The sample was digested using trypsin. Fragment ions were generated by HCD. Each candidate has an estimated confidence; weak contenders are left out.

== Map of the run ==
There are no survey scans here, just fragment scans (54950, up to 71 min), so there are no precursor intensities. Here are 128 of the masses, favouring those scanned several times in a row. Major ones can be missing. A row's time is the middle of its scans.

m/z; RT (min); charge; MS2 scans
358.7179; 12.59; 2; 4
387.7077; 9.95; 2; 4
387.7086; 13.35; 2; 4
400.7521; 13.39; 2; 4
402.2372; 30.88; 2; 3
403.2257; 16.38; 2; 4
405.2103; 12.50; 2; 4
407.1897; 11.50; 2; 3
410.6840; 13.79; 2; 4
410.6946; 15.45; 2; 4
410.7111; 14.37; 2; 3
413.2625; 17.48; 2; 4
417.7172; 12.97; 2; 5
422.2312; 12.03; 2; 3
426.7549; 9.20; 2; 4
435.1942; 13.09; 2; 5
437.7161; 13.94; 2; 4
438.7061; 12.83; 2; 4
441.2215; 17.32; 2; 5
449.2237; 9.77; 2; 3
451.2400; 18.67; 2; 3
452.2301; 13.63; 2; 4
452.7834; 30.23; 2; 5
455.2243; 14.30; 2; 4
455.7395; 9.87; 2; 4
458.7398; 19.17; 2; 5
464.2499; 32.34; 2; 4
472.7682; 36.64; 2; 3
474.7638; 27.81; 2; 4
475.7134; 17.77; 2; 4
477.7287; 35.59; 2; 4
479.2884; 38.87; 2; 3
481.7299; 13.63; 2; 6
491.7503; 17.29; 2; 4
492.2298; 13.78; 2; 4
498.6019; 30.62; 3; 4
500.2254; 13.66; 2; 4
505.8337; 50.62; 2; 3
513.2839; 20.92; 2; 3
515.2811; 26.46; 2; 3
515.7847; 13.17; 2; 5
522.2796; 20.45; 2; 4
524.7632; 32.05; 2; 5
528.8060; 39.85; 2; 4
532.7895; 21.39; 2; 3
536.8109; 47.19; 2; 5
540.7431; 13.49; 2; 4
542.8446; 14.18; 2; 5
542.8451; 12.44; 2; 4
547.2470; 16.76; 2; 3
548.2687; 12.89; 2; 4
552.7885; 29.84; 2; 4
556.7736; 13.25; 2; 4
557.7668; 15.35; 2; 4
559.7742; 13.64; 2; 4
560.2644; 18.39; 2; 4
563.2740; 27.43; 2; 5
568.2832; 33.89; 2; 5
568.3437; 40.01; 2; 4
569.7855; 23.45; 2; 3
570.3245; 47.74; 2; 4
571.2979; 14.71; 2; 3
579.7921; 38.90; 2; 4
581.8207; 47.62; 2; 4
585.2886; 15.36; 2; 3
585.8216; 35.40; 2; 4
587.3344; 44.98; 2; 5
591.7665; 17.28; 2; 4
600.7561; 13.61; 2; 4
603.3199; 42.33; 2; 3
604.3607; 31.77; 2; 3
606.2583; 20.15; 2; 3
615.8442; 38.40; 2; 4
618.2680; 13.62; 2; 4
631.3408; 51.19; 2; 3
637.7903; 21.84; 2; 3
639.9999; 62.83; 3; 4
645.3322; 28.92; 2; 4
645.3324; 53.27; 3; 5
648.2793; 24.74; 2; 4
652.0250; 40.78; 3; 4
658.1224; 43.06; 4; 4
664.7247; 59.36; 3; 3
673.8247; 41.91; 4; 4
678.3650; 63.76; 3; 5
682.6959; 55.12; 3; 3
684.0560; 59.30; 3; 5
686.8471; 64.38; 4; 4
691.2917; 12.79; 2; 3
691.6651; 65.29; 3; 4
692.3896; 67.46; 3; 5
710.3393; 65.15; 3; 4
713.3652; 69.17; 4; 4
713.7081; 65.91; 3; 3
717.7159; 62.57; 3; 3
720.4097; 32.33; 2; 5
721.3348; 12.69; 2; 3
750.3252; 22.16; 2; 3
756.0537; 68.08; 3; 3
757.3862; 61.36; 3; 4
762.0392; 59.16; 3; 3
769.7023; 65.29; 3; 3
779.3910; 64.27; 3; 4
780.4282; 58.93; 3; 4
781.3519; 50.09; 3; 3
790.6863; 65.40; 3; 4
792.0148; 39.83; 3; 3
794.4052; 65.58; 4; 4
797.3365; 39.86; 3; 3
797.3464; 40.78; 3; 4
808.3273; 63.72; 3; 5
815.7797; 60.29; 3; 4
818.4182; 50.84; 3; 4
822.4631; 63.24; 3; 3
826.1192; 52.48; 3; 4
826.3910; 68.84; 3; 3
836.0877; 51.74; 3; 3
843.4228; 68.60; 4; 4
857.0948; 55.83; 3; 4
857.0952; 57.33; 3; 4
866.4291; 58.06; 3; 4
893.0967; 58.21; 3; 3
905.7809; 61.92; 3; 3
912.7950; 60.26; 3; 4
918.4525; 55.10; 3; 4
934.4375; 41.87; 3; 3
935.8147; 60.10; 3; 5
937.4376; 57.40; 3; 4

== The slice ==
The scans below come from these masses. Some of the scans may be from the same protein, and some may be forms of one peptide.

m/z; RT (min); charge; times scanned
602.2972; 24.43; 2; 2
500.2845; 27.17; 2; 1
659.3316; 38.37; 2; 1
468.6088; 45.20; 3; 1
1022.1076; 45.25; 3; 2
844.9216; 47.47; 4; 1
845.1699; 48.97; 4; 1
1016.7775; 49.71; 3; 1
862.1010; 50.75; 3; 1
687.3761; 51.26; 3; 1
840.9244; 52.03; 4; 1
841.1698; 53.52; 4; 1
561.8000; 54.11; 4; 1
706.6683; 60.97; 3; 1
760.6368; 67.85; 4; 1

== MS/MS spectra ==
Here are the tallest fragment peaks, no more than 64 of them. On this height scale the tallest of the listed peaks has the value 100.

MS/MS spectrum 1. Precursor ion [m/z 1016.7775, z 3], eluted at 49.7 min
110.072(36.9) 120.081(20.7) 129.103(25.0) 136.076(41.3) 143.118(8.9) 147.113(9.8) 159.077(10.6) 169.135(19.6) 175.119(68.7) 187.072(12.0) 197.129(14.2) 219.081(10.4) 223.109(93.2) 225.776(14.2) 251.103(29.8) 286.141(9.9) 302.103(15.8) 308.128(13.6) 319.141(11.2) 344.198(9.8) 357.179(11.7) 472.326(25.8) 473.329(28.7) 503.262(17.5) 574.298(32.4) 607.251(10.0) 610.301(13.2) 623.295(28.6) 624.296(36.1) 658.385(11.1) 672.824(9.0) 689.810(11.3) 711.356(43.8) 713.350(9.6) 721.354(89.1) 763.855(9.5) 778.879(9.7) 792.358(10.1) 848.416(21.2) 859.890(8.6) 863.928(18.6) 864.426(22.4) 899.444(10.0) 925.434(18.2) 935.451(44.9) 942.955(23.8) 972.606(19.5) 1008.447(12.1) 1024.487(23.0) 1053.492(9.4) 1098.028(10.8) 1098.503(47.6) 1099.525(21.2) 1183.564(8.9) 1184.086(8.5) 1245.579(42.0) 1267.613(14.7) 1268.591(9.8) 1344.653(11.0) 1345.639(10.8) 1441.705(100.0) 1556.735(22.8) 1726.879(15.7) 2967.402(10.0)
Peak annotations: 1441.705 y_12; 223.109 a_2; 721.354 y_12++; 175.119 y_1; 1098.503 y_9; 935.451 y_8; 711.356 y_6; 1245.579 y_10; 136.076 imm(Y); 110.072 imm(H); 574.298 y_5; 251.103 b_2; 623.295 y_10++; 942.955 y_17++; 1024.487 y_18++; 1556.735 y_13; 864.426 y_15++ isotope; 848.416 y_7; 120.081 imm(F); 169.135 int PV-CO; 863.928 y_15++; 503.262 y_4; 197.129 int PV; 308.128 b_3; 187.072 int GE; 357.179 int AGLD; 319.141 int GNF; 1344.653 y_11; 1098.028 y_19++; 159.077 int SA; 899.444 y_16++; 286.141 int GLD; 344.198 int PVF; 778.879 y_13++; 672.824 y_11++; 1183.564 y_21++
Leading candidate: SYGEDMGNFYSAGLDPVFYSHHANVDR (firm)

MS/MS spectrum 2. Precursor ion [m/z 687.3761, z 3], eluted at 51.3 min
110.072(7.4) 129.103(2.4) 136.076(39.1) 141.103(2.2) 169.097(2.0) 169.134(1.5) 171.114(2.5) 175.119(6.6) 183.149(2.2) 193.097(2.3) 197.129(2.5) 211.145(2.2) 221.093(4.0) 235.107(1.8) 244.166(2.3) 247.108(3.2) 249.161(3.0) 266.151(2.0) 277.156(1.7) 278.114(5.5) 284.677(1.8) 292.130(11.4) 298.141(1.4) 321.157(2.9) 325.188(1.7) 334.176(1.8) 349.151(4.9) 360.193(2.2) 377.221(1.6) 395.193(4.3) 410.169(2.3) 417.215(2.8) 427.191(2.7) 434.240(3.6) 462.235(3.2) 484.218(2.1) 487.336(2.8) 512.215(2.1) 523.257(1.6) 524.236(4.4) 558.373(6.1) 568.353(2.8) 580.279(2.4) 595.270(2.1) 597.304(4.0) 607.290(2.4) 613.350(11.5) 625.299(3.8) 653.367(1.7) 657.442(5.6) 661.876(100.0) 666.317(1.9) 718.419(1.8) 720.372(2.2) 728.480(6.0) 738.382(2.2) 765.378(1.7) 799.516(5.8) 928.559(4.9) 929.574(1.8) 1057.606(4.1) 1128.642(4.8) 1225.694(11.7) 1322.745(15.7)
Peak annotations: 661.876 y_13++; 136.076 imm(Y); 1322.745 y_13; 1225.694 y_12; 613.350 y_12++; 292.130 int YGA; 175.119 y_1; 558.373 y_5; 728.480 y_7; 799.516 y_8; 657.442 y_6; 278.114 int GYG; 928.559 y_9; 349.151 int GYGA; 1128.642 y_11; 524.236 int PPAEE; 395.193 int PPAE; 1057.606 y_10; 221.093 int GY; 597.304 a_6; 625.299 b_6; 434.240 a_5; 462.235 b_5; 249.161 int YI-CO; 487.336 y_4; 171.114 b_2; 607.290 b_6-H2O; 193.097 int GY-CO; 183.149 int IP-CO; 738.382 b_7; 211.145 int IP; 141.103 int PA-CO; 720.372 b_7-H2O; 595.270 int PPAEEA; 266.151 int PPA; 169.097 int PA; 718.419 y_14++; 235.107 int AY; 334.176 b_3; 653.367 y_13-NH3++; 277.156 int YI; 298.141 int PAE
Leading candidate: LGYGAYIPPAEEAAVAALKR (firm)

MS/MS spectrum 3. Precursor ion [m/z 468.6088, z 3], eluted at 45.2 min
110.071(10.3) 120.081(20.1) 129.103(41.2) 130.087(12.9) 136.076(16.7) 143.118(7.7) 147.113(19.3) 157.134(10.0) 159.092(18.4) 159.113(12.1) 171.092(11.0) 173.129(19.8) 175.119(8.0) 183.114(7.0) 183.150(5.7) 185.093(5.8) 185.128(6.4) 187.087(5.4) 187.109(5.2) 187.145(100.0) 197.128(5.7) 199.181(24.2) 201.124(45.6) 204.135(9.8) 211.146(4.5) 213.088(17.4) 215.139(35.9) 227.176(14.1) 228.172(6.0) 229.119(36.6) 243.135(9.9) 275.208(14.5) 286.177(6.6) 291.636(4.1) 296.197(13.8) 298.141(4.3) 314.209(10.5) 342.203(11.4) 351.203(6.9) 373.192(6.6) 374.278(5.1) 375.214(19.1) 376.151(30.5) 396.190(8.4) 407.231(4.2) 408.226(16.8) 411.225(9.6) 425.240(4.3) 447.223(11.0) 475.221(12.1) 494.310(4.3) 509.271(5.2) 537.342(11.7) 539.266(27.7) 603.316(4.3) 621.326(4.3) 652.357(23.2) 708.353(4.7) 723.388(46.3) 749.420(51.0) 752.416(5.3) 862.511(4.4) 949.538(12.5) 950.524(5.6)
Peak annotations: 749.420 y_6; 201.124 a_2; 129.103 y_1-H2O; 229.119 b_2; 376.151 int PDY; 147.113 y_1; 375.214 y_6++; 136.076 imm(Y); 275.208 y_2; 130.087 y_1-NH3; 949.538 y_8; 475.221 int PDYV; 537.342 y_4; 342.203 b_3; 314.209 a_3; 374.278 y_3; 862.511 y_7; 603.316 int PDYVK
Leading candidate: VELLSIPDYVKK (firm)
Probably co-isolated: TLAIMGFGK [z=2] - 204.135 y_2; 215.139 b_2; 286.177 b_3; 351.203 y_3; 408.226 y_4; 539.266 y_5; 723.388 y_7

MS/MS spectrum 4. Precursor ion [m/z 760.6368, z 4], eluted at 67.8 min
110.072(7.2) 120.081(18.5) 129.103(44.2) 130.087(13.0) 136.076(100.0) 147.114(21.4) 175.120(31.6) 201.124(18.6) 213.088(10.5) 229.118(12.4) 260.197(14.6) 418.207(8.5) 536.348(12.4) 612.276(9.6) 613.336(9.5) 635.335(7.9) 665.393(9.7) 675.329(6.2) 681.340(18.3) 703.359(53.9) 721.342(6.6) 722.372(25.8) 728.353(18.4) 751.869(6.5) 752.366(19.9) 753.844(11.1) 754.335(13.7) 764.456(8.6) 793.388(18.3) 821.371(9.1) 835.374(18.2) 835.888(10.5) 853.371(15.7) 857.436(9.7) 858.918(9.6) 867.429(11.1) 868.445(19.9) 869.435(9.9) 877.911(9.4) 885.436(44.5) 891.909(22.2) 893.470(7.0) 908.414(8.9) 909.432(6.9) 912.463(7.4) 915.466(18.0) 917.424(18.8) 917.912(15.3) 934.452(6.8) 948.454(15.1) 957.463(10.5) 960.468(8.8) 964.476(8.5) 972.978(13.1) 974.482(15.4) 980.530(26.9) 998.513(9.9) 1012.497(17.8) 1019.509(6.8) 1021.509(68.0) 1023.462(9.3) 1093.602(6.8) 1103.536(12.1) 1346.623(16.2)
Peak annotations: 136.076 imm(Y); 1021.509 y_17++; 885.436 b_7; 129.103 y_1-H2O; 980.530 y_8; 722.372 b_6; 147.114 y_1; 917.424 b_15++; 201.124 int LS; 915.466 y_15++; 1012.497 y_17-H2O++; 260.197 y_2; 972.978 y_16++; 130.087 y_1-NH3; 536.348 y_4; 229.118 int DL; 867.429 b_7-H2O; 213.088 int PD; 998.513 b_8; 665.393 y_5; 857.436 a_7; 858.918 y_14++; 908.414 b_15-H2O++; 764.456 y_6; 964.476 y_16-NH3++; 635.335 b_5; 1093.602 y_9
Leading candidate: KYETLSYLPDLSQEQLLSEVEYLLK plus a potassium ion in place of a proton (+37.956 Da), site not determined (good)

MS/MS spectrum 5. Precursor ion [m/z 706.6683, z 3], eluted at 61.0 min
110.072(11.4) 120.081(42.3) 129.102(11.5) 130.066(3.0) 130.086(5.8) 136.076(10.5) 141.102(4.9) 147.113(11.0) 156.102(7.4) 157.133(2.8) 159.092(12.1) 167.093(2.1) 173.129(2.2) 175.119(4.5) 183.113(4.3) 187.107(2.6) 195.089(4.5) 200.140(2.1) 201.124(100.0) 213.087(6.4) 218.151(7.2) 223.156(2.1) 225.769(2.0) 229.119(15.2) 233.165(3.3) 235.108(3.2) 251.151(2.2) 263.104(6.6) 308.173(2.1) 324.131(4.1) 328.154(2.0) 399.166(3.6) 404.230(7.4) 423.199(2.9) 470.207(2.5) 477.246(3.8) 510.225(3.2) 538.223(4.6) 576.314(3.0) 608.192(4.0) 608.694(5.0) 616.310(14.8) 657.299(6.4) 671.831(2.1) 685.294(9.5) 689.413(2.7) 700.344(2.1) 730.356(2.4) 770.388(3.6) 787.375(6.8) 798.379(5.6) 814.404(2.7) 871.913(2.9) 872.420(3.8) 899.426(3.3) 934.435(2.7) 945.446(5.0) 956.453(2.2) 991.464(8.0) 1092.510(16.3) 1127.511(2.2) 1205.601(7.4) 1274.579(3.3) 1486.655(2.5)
Peak annotations: 201.124 a_2; 120.081 imm(F); 1092.510 y_10; 229.119 b_2; 616.310 y_5; 159.092 imm(W); 129.102 y_1-H2O; 110.072 imm(H); 147.113 y_1; 991.464 y_9; 404.230 y_3; 1205.601 y_11; 218.151 y_2; 787.375 y_7; 263.104 int FD; 213.087 int PD; 130.086 y_1-NH3; 945.446 y_17++; 195.089 int GH; 324.131 int EGH; 872.420 y_16++ isotope; 399.166 int PDW; 235.108 int FD-CO; 871.913 y_16++; 423.199 int VEGH; 934.435 y_8; 814.404 y_15++; 470.207 int PDWA; 730.356 y_6; 251.151 int HI; 223.156 int HI-CO; 700.344 y_13++; 308.173 int GHI; 167.093 int GH-CO; 671.831 y_12++; 200.140 y_2-H2O
Leading candidate: DIFDVEGHITGFGNPDWAK (firm)

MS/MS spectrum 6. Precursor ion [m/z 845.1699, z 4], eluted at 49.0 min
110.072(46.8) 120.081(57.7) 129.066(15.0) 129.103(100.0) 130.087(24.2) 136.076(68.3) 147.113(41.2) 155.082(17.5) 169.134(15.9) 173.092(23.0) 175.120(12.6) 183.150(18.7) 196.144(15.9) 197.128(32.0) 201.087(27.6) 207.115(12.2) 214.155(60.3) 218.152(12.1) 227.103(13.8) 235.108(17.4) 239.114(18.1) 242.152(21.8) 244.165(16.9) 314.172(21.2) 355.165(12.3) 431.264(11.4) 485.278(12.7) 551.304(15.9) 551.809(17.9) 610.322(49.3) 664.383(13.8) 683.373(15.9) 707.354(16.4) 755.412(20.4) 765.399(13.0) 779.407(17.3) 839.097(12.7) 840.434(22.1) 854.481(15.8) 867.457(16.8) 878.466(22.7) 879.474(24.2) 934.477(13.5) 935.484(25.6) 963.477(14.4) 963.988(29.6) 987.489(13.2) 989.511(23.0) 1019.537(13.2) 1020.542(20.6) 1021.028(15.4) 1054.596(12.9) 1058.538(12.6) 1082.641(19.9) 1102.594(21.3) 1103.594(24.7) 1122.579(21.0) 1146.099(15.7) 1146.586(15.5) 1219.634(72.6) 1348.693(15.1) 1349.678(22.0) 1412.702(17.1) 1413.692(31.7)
Peak annotations: 129.103 y_1-H2O; 136.076 imm(Y); 120.081 imm(F); 110.072 imm(H); 147.113 y_1; 130.087 y_1-NH3; 840.434 precursor-H2O++++; 1020.542 b_9; 755.412 y_7; 235.108 b_2; 854.481 y_8; 963.477 y_18++; 1054.596 y_10; 207.115 a_2; 218.152 y_2
Leading candidate: FSINGKPIYHFM(ox)GTSTFSQYTVVHDVSVAK with an M+1 precursor (tentative); alternatively FSIN(deam)GKPIYHFM(ox)GTSTFSQYTVVHDVSVAK (speculative); alternatively FSINGKPIYHFM(ox)GTSTFSQ(deam)YTVVHDVSVAK (speculative)

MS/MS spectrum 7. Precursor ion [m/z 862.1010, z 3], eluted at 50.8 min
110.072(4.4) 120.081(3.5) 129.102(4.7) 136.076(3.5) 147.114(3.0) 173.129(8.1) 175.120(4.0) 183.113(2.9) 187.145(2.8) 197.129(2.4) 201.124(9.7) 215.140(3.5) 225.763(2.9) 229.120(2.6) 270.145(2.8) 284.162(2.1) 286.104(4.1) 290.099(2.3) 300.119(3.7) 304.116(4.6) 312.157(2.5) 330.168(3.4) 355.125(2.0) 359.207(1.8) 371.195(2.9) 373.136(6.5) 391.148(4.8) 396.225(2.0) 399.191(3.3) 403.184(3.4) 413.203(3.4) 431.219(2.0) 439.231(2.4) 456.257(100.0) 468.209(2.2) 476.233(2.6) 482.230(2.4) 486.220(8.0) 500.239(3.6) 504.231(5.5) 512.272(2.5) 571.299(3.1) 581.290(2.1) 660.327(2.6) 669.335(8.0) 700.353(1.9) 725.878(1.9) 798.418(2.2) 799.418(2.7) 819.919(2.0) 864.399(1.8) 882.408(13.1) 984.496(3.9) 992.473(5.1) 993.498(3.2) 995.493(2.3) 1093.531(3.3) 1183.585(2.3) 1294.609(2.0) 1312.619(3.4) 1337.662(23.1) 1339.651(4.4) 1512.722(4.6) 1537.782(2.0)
Peak annotations: 456.257 y_4; 1337.662 y_12; 201.124 b_2; 173.129 a_2; 486.220 b_5-H2O; 669.335 y_12++; 504.231 b_5; 391.148 int SSDT; 304.116 int SDT; 110.072 imm(H); 286.104 int SDT-H2O; 175.120 y_1; 984.496 y_18++; 215.140 int TI; 120.081 imm(F); 330.168 int DTI; 403.184 b_4; 1093.531 y_10; 183.113 b_2-H2O; 270.145 b_3-H2O; 187.145 int TI-CO; 799.418 b_8-H2O; 660.327 y_12-H2O++; 229.120 int VE; 476.233 a_5; 312.157 int DTI-H2O; 197.129 int TI-H2O; 439.231 y_4-NH3; 1183.585 y_22-H2O++; 290.099 int SSD; 798.418 y_7; 1537.782 y_14; 819.919 y_15++; 725.878 y_13++; 700.353 b_7-H2O; 359.207 y_3
Leading candidate: LSSDTITVETSLPFTGHNIDPPSR (firm)

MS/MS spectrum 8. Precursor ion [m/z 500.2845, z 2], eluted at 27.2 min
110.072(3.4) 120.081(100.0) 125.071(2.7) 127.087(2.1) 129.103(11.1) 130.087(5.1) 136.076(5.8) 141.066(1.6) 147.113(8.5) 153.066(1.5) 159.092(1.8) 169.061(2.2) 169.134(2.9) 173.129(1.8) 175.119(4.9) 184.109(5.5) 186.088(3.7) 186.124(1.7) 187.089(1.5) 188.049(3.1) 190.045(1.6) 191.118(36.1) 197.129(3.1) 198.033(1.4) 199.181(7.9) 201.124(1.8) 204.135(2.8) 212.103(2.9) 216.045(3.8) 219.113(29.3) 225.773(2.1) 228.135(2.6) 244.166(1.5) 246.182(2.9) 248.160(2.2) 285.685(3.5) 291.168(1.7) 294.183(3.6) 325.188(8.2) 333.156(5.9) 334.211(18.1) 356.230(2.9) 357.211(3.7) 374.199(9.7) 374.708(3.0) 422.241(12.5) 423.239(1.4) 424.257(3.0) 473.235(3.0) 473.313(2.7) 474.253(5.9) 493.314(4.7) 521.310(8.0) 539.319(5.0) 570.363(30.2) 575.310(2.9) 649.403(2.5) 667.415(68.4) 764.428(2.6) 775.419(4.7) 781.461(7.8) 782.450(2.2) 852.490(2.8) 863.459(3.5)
Peak annotations: 120.081 imm(F); 667.415 y_6; 191.118 a_2; 570.363 y_5; 219.113 b_2; 334.211 y_6++; 422.241 int PPVQ; 129.103 y_1-H2O; 147.113 y_1; 325.188 int PVQ; 521.310 int PPVQV; 781.461 y_7; 333.156 b_3; 184.109 int NP-CO; 130.087 y_1-NH3; 186.088 int AN; 357.211 y_3-NH3; 294.183 int PPV; 285.685 y_5++; 197.129 int PV; 424.257 int PVQV; 356.230 y_3-H2O; 169.134 int PV-CO; 246.182 y_2; 212.103 int NP; 852.490 y_8; 473.313 y_4; 228.135 int VQ; 764.428 y_7-NH3
Leading candidate: FANPPVQVK (firm)

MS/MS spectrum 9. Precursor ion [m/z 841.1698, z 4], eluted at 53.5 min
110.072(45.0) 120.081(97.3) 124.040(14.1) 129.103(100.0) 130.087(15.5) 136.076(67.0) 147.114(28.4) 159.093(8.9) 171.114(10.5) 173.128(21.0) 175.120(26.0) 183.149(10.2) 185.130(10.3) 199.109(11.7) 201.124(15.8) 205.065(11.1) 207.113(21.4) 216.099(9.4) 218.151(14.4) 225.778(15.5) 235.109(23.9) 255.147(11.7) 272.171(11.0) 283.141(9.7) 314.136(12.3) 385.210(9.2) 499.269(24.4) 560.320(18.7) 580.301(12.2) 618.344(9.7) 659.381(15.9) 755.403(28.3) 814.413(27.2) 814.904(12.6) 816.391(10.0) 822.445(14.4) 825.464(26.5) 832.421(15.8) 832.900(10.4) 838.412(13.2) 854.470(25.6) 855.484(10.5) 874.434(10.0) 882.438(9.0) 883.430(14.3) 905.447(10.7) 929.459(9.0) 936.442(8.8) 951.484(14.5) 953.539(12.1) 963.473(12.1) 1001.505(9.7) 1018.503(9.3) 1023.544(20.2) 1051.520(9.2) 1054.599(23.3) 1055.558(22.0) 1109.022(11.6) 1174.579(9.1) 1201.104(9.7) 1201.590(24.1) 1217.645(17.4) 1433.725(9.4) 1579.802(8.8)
Peak annotations: 129.103 y_1-H2O; 120.081 imm(F); 136.076 imm(Y); 110.072 imm(H); 147.114 y_1; 755.403 y_7; 854.470 y_8; 235.109 b_2; 1054.599 y_10; 207.113 a_2; 1217.645 y_11; 832.421 y_15-NH3++; 201.124 y_2-NH3; 130.087 y_1-NH3; 218.151 y_2; 883.430 b_16-NH3++; 963.473 y_18++; 953.539 y_9; 905.447 y_24+++; 171.114 int VA; 832.900 b_15-NH3++; 618.344 y_6; 216.099 int SQ; 1579.802 y_14
Leading candidate: FSIN(deam)GKPIYHFMGTSTFSQYTVVHDVSVAK (fair); alternatively FSINGKPIYHFMGTSTFSQYTVVHDVSVAK with an M+1 precursor (speculative)
A deamidated peptide is hard to tell from a heavier isotope of the unmodified one.

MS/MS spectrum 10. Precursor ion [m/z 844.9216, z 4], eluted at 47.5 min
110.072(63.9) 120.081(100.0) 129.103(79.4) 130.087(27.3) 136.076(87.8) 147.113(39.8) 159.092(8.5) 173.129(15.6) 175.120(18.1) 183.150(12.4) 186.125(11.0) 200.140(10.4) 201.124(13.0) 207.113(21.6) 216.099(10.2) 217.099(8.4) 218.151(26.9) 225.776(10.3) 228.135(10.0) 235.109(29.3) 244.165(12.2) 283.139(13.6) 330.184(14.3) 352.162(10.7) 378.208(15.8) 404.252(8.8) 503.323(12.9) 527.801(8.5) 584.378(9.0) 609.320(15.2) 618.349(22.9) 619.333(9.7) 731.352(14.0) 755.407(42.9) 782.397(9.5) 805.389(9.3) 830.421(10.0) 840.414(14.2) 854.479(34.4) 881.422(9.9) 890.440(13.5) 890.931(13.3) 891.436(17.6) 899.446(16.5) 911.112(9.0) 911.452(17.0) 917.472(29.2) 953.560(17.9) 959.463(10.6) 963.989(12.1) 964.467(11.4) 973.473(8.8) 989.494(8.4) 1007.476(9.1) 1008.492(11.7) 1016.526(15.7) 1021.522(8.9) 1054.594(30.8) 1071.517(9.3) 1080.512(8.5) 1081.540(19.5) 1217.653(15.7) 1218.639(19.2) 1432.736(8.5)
Peak annotations: 120.081 imm(F); 136.076 imm(Y); 129.103 y_1-H2O; 110.072 imm(H); 755.407 y_7; 147.113 y_1; 854.479 y_8; 1054.594 y_10; 235.109 b_2; 130.087 y_1-NH3; 218.151 y_2; 618.349 y_6; 207.113 a_2; 953.560 y_9; 891.436 b_16-NH3++ isotope; 899.446 b_16++; 378.208 y_7++; 1217.653 y_11; 330.184 b_3-H2O; 840.414 precursor-H2O++++; 890.440 b_16-H2O++; 890.931 b_16-NH3++; 201.124 y_2-NH3; 503.323 y_5; 964.467 b_17-NH3++; 186.125 int GK; 352.162 int VHD; 200.140 y_2-H2O; 216.099 int SQ; 228.135 int IN; 1071.517 b_19-H2O++; 805.389 b_14++; 1007.476 b_18-H2O++; 404.252 y_4; 1080.512 b_19++; 1432.736 y_13; 527.801 y_10++; 217.099 b_2-H2O
Leading candidate: FSINGKPIYHFM(ox)GTSTFSQYTVVHDVSVAK (good)

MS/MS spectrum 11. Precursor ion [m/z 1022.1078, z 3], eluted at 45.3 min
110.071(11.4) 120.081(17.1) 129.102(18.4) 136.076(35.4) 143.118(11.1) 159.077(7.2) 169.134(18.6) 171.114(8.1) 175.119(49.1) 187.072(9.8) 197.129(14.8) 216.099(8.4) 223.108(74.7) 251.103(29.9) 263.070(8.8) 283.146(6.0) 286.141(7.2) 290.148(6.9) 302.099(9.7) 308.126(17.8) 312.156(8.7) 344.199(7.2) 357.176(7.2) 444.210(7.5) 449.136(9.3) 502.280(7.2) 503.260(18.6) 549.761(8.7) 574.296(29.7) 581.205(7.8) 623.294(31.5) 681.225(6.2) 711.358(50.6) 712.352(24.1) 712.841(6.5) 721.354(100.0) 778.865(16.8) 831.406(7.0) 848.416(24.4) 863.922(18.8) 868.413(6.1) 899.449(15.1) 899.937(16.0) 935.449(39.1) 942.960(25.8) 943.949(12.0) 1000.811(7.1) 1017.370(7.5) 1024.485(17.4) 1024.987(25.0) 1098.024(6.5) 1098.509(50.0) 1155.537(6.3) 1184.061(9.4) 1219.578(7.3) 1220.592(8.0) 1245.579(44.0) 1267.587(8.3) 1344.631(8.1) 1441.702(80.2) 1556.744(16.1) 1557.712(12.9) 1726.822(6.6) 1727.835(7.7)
Compared with scan 1, the neutral mass is about 15.99 Da heavier. Recurring here: scan 1's y_12++, y_13, y_13++, y_15++, y_16++, y_17++, y_18++ and y_19++.
Peak annotations: 721.354 y_12++; 1441.702 y_12; 223.108 a_2; 711.358 y_6; 1098.509 y_9; 175.119 y_1; 1245.579 y_10; 935.449 y_8; 136.076 imm(Y); 623.294 y_10++; 251.103 b_2; 574.296 y_5; 942.960 y_17++; 1024.987 y_18++ isotope; 848.416 y_7; 712.352 y_12-H2O++; 863.922 y_15++; 169.134 int PV-CO; 503.260 y_4; 308.126 b_3; 1024.485 y_18++; 120.081 imm(F); 778.865 y_13++; 1556.744 y_13; 899.449 y_16++; 197.129 int PV; 110.071 imm(H); 143.118 int GL-CO; 187.072 int GE; 302.099 int GED; 449.136 int GEDM(ox); 263.070 int DM(ox); 312.156 int DPV; 549.761 y_9++; 216.099 int SAG; 1344.631 y_11; 171.114 int GL; 1727.835 y_15 isotope; 1017.370 b_9; 344.199 int PVF; 159.077 int SA; 286.141 int GLD; 357.176 int AGLD; 290.148 y_2; 1726.822 y_15; 712.841 y_12-NH3++; 1098.024 y_19++; 681.225 b_6-H2O
Leading candidate: SYGEDM(ox)GNFYSAGLDPVFYSHHANVDR (firm)

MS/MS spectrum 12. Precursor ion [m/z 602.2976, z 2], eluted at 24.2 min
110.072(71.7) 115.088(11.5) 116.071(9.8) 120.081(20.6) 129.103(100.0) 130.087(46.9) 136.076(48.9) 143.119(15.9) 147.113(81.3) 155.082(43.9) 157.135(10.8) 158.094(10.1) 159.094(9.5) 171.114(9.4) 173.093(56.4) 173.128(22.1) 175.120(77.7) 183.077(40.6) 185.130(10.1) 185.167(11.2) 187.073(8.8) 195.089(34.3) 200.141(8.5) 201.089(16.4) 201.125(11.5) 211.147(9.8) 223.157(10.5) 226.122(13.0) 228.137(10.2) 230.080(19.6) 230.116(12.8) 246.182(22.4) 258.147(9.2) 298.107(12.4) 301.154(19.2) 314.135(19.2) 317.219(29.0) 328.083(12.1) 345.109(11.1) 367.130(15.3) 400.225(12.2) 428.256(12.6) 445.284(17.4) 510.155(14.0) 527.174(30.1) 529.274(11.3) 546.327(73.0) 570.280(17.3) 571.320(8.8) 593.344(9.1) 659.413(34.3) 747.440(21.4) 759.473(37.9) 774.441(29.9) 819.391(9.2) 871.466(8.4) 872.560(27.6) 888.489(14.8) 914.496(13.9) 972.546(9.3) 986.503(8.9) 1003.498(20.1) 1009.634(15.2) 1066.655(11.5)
Peak annotations: 129.103 y_1-H2O; 147.113 y_1; 546.327 y_5; 173.093 a_2; 130.087 y_1-NH3; 183.077 b_2-H2O; 659.413 y_6; 527.174 b_5-H2O; 774.441 y_7; 317.219 y_3; 246.182 y_2; 1003.498 y_9; 301.154 int TQA; 445.284 y_4; 201.089 b_2; 888.489 y_8; 428.256 y_4-NH3; 298.107 b_3-H2O; 400.225 int TQAV; 345.109 int DND; 871.466 y_8-NH3
Leading candidate: EADNDITQAVK (firm)

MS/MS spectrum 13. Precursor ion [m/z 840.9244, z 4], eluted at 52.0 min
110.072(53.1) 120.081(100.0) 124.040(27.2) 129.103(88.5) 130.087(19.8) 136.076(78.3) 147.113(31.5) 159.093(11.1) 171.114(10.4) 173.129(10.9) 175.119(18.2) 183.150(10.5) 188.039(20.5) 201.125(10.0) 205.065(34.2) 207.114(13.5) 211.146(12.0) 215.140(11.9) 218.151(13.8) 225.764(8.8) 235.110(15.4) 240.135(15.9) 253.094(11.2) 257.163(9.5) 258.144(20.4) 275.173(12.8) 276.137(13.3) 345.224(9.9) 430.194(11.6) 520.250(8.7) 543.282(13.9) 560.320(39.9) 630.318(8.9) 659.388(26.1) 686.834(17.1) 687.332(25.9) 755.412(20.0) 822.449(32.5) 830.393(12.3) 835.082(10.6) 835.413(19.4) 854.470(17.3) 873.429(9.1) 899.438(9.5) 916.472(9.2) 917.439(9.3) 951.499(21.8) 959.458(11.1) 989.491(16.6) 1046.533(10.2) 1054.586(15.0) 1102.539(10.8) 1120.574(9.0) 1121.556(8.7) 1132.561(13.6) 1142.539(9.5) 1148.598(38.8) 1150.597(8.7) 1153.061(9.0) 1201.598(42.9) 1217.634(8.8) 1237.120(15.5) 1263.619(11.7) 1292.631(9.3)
Against scan 10, this peptide measures about 15.99 Da lighter. Recurring here: scan 10's b_2, y_1, y_2, y_7, y_8, y_10 and y_11.
Peak annotations: 120.081 imm(F); 129.103 y_1-H2O; 136.076 imm(Y); 110.072 imm(H); 147.113 y_1; 258.144 int SVA; 755.412 y_7; 130.087 y_1-NH3; 835.413 y_22+++; 854.470 y_8; 240.135 int SVA-H2O; 235.110 b_2; 1054.586 y_10; 218.151 y_2; 207.114 a_2; 1102.539 y_20++; 201.125 y_2-NH3; 630.318 b_6-NH3; 1217.634 y_11
Leading candidate: FSINGKPIYHFMGTSTFSQYTVVHDVSVAK (good)

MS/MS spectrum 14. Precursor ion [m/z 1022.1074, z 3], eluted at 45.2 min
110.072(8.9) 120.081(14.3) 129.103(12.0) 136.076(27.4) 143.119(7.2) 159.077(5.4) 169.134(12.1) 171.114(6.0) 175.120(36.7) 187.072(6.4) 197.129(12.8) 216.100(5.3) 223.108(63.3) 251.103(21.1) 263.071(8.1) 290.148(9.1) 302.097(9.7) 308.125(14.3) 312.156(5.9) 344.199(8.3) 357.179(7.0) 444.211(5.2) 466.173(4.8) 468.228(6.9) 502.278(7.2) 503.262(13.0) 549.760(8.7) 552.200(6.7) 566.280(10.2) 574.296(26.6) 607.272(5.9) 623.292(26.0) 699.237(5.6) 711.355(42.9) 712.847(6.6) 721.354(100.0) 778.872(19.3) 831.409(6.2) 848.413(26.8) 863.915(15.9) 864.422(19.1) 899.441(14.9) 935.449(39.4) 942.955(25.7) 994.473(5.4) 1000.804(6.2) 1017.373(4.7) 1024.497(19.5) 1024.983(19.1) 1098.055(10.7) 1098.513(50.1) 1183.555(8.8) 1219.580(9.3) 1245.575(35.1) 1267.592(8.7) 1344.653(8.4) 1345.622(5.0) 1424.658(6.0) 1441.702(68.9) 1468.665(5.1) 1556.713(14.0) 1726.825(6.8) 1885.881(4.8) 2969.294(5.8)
Same precursor as scan 11 and at about the same time. The peaks in common include that scan's y_12++, y_13, y_13++, y_15, y_15++, y_16++, y_17++ and y_18++.
Peak annotations: 721.354 y_12++; 1441.702 y_12; 223.108 a_2; 1098.513 y_9; 711.355 y_6; 935.449 y_8; 175.120 y_1; 1245.575 y_10; 136.076 imm(Y); 848.413 y_7; 574.296 y_5; 623.292 y_10++; 942.955 y_17++; 251.103 b_2; 1024.497 y_18++; 778.872 y_13++; 864.422 y_15++ isotope; 863.915 y_15++; 899.441 y_16++; 308.125 b_3; 120.081 imm(F); 1556.713 y_13; 503.262 y_4; 197.129 int PV; 169.134 int PV-CO; 302.097 int GED; 290.148 y_2; 110.072 imm(H); 1183.555 y_21++; 549.760 y_9++; 1344.653 y_11; 344.199 int PVF; 263.071 int DM(ox); 143.119 int GL-CO; 357.179 int AGLD; 468.228 y_8++; 1726.825 y_15; 552.200 b_5; 712.847 y_12-NH3++; 187.072 int GE; 1424.658 y_12-NH3; 171.114 int GL; 312.156 int DPV; 699.237 b_6; 159.077 int SA; 216.100 int SAG; 1017.373 b_9
Leading candidate: SYGEDM(ox)GNFYSAGLDPVFYSHHANVDR (firm)

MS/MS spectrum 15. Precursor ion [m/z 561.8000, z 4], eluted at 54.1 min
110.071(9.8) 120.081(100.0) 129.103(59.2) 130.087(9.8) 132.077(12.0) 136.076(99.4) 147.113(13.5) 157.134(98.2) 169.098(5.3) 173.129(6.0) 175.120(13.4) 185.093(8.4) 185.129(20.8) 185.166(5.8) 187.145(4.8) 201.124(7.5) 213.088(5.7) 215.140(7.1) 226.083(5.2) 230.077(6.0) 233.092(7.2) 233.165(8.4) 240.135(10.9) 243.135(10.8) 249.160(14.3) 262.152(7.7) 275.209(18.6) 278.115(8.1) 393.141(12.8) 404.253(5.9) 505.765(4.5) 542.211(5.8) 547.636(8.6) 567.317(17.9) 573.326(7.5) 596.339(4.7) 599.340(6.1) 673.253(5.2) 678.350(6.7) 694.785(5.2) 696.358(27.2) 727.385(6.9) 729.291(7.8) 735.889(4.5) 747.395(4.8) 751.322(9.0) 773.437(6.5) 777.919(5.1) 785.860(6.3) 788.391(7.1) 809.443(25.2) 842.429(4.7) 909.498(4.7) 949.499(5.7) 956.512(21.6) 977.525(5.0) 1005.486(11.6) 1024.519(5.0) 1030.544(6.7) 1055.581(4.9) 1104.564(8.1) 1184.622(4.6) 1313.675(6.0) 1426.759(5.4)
Peak annotations: 120.081 imm(F); 136.076 imm(Y); 157.134 a_2; 129.103 y_1-H2O; 696.358 y_5; 809.443 y_6; 956.512 y_7; 185.129 b_2; 275.209 y_2; 567.317 y_4; 147.113 y_1; 393.141 int YND; 243.135 int LE; 130.087 y_1-NH3; 278.115 int YN; 215.140 int LE-CO; 1030.544 y_16++; 678.350 y_5-H2O; 230.077 int ND; 1313.675 y_10; 404.253 y_3; 1426.759 y_11; 777.919 y_12++; 1055.581 y_8; 1184.622 y_9
Leading candidate: ALYNDLKLEEVFLEYEKK (firm)

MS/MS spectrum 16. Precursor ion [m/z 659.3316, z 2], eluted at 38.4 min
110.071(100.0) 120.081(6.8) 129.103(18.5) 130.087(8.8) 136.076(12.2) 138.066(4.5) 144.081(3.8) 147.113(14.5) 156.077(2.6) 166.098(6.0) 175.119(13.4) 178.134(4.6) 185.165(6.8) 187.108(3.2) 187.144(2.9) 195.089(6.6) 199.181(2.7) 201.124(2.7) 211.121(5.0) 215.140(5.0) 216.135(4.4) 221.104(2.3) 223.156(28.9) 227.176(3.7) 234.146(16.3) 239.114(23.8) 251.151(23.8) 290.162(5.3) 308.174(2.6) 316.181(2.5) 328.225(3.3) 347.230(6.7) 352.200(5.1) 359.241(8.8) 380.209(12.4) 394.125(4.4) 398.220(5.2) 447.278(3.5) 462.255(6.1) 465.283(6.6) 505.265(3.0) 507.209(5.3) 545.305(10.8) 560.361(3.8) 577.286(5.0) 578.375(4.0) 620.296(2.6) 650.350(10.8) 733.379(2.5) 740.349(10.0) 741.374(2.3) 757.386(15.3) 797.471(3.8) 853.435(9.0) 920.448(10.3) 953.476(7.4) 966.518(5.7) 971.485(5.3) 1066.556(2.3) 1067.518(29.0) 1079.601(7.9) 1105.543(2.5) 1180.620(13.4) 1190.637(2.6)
Peak annotations: 110.071 imm(H); 1067.518 y_9; 223.156 a_2; 251.151 b_2; 757.386 y_7; 175.119 y_1; 380.209 b_3-H2O; 136.076 imm(Y); 545.305 y_5; 920.448 y_8; 359.241 y_3; 120.081 imm(F); 398.220 b_3
Leading candidate: HLFYPDADALR (firm)
Probably co-isolated: HTLIIYDDLSK [z=2] - 147.113 y_1; 234.146 y_2; 239.114 b_2; 347.230 y_3; 352.200 b_3; 462.255 y_4; 465.283 b_4; 577.286 y_5; 740.349 y_6; 853.435 y_7; 966.518 y_8; 971.485 b_8; 1079.601 y_9

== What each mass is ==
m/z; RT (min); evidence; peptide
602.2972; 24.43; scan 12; EADNDITQAVK
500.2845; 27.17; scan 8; FANPPVQVK
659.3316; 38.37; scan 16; HLFYPDADALR
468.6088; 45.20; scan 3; VELLSIPDYVKK
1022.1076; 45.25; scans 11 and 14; SYGEDM(ox)GNFYSAGLDPVFYSHHANVDR
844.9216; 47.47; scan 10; FSINGKPIYHFM(ox)GTSTFSQYTVVHDVSVAK
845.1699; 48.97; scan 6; FSINGKPIYHFM(ox)GTSTFSQYTVVHDVSVAK with an M+1 precursor (modification uncertain)
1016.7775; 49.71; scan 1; SYGEDMGNFYSAGLDPVFYSHHANVDR
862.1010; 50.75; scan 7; LSSDTITVETSLPFTGHNIDPPSR
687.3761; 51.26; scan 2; LGYGAYIPPAEEAAVAALKR
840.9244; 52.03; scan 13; FSINGKPIYHFMGTSTFSQYTVVHDVSVAK
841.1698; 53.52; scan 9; FSIN(deam)GKPIYHFMGTSTFSQYTVVHDVSVAK (uncertain)
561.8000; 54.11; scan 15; ALYNDLKLEEVFLEYEKK
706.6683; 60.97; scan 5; DIFDVEGHITGFGNPDWAK
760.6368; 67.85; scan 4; KYETLSYLPDLSQEQLLSEVEYLLK, carrying a potassium ion in place of a proton (+37.956 Da) at an undetermined site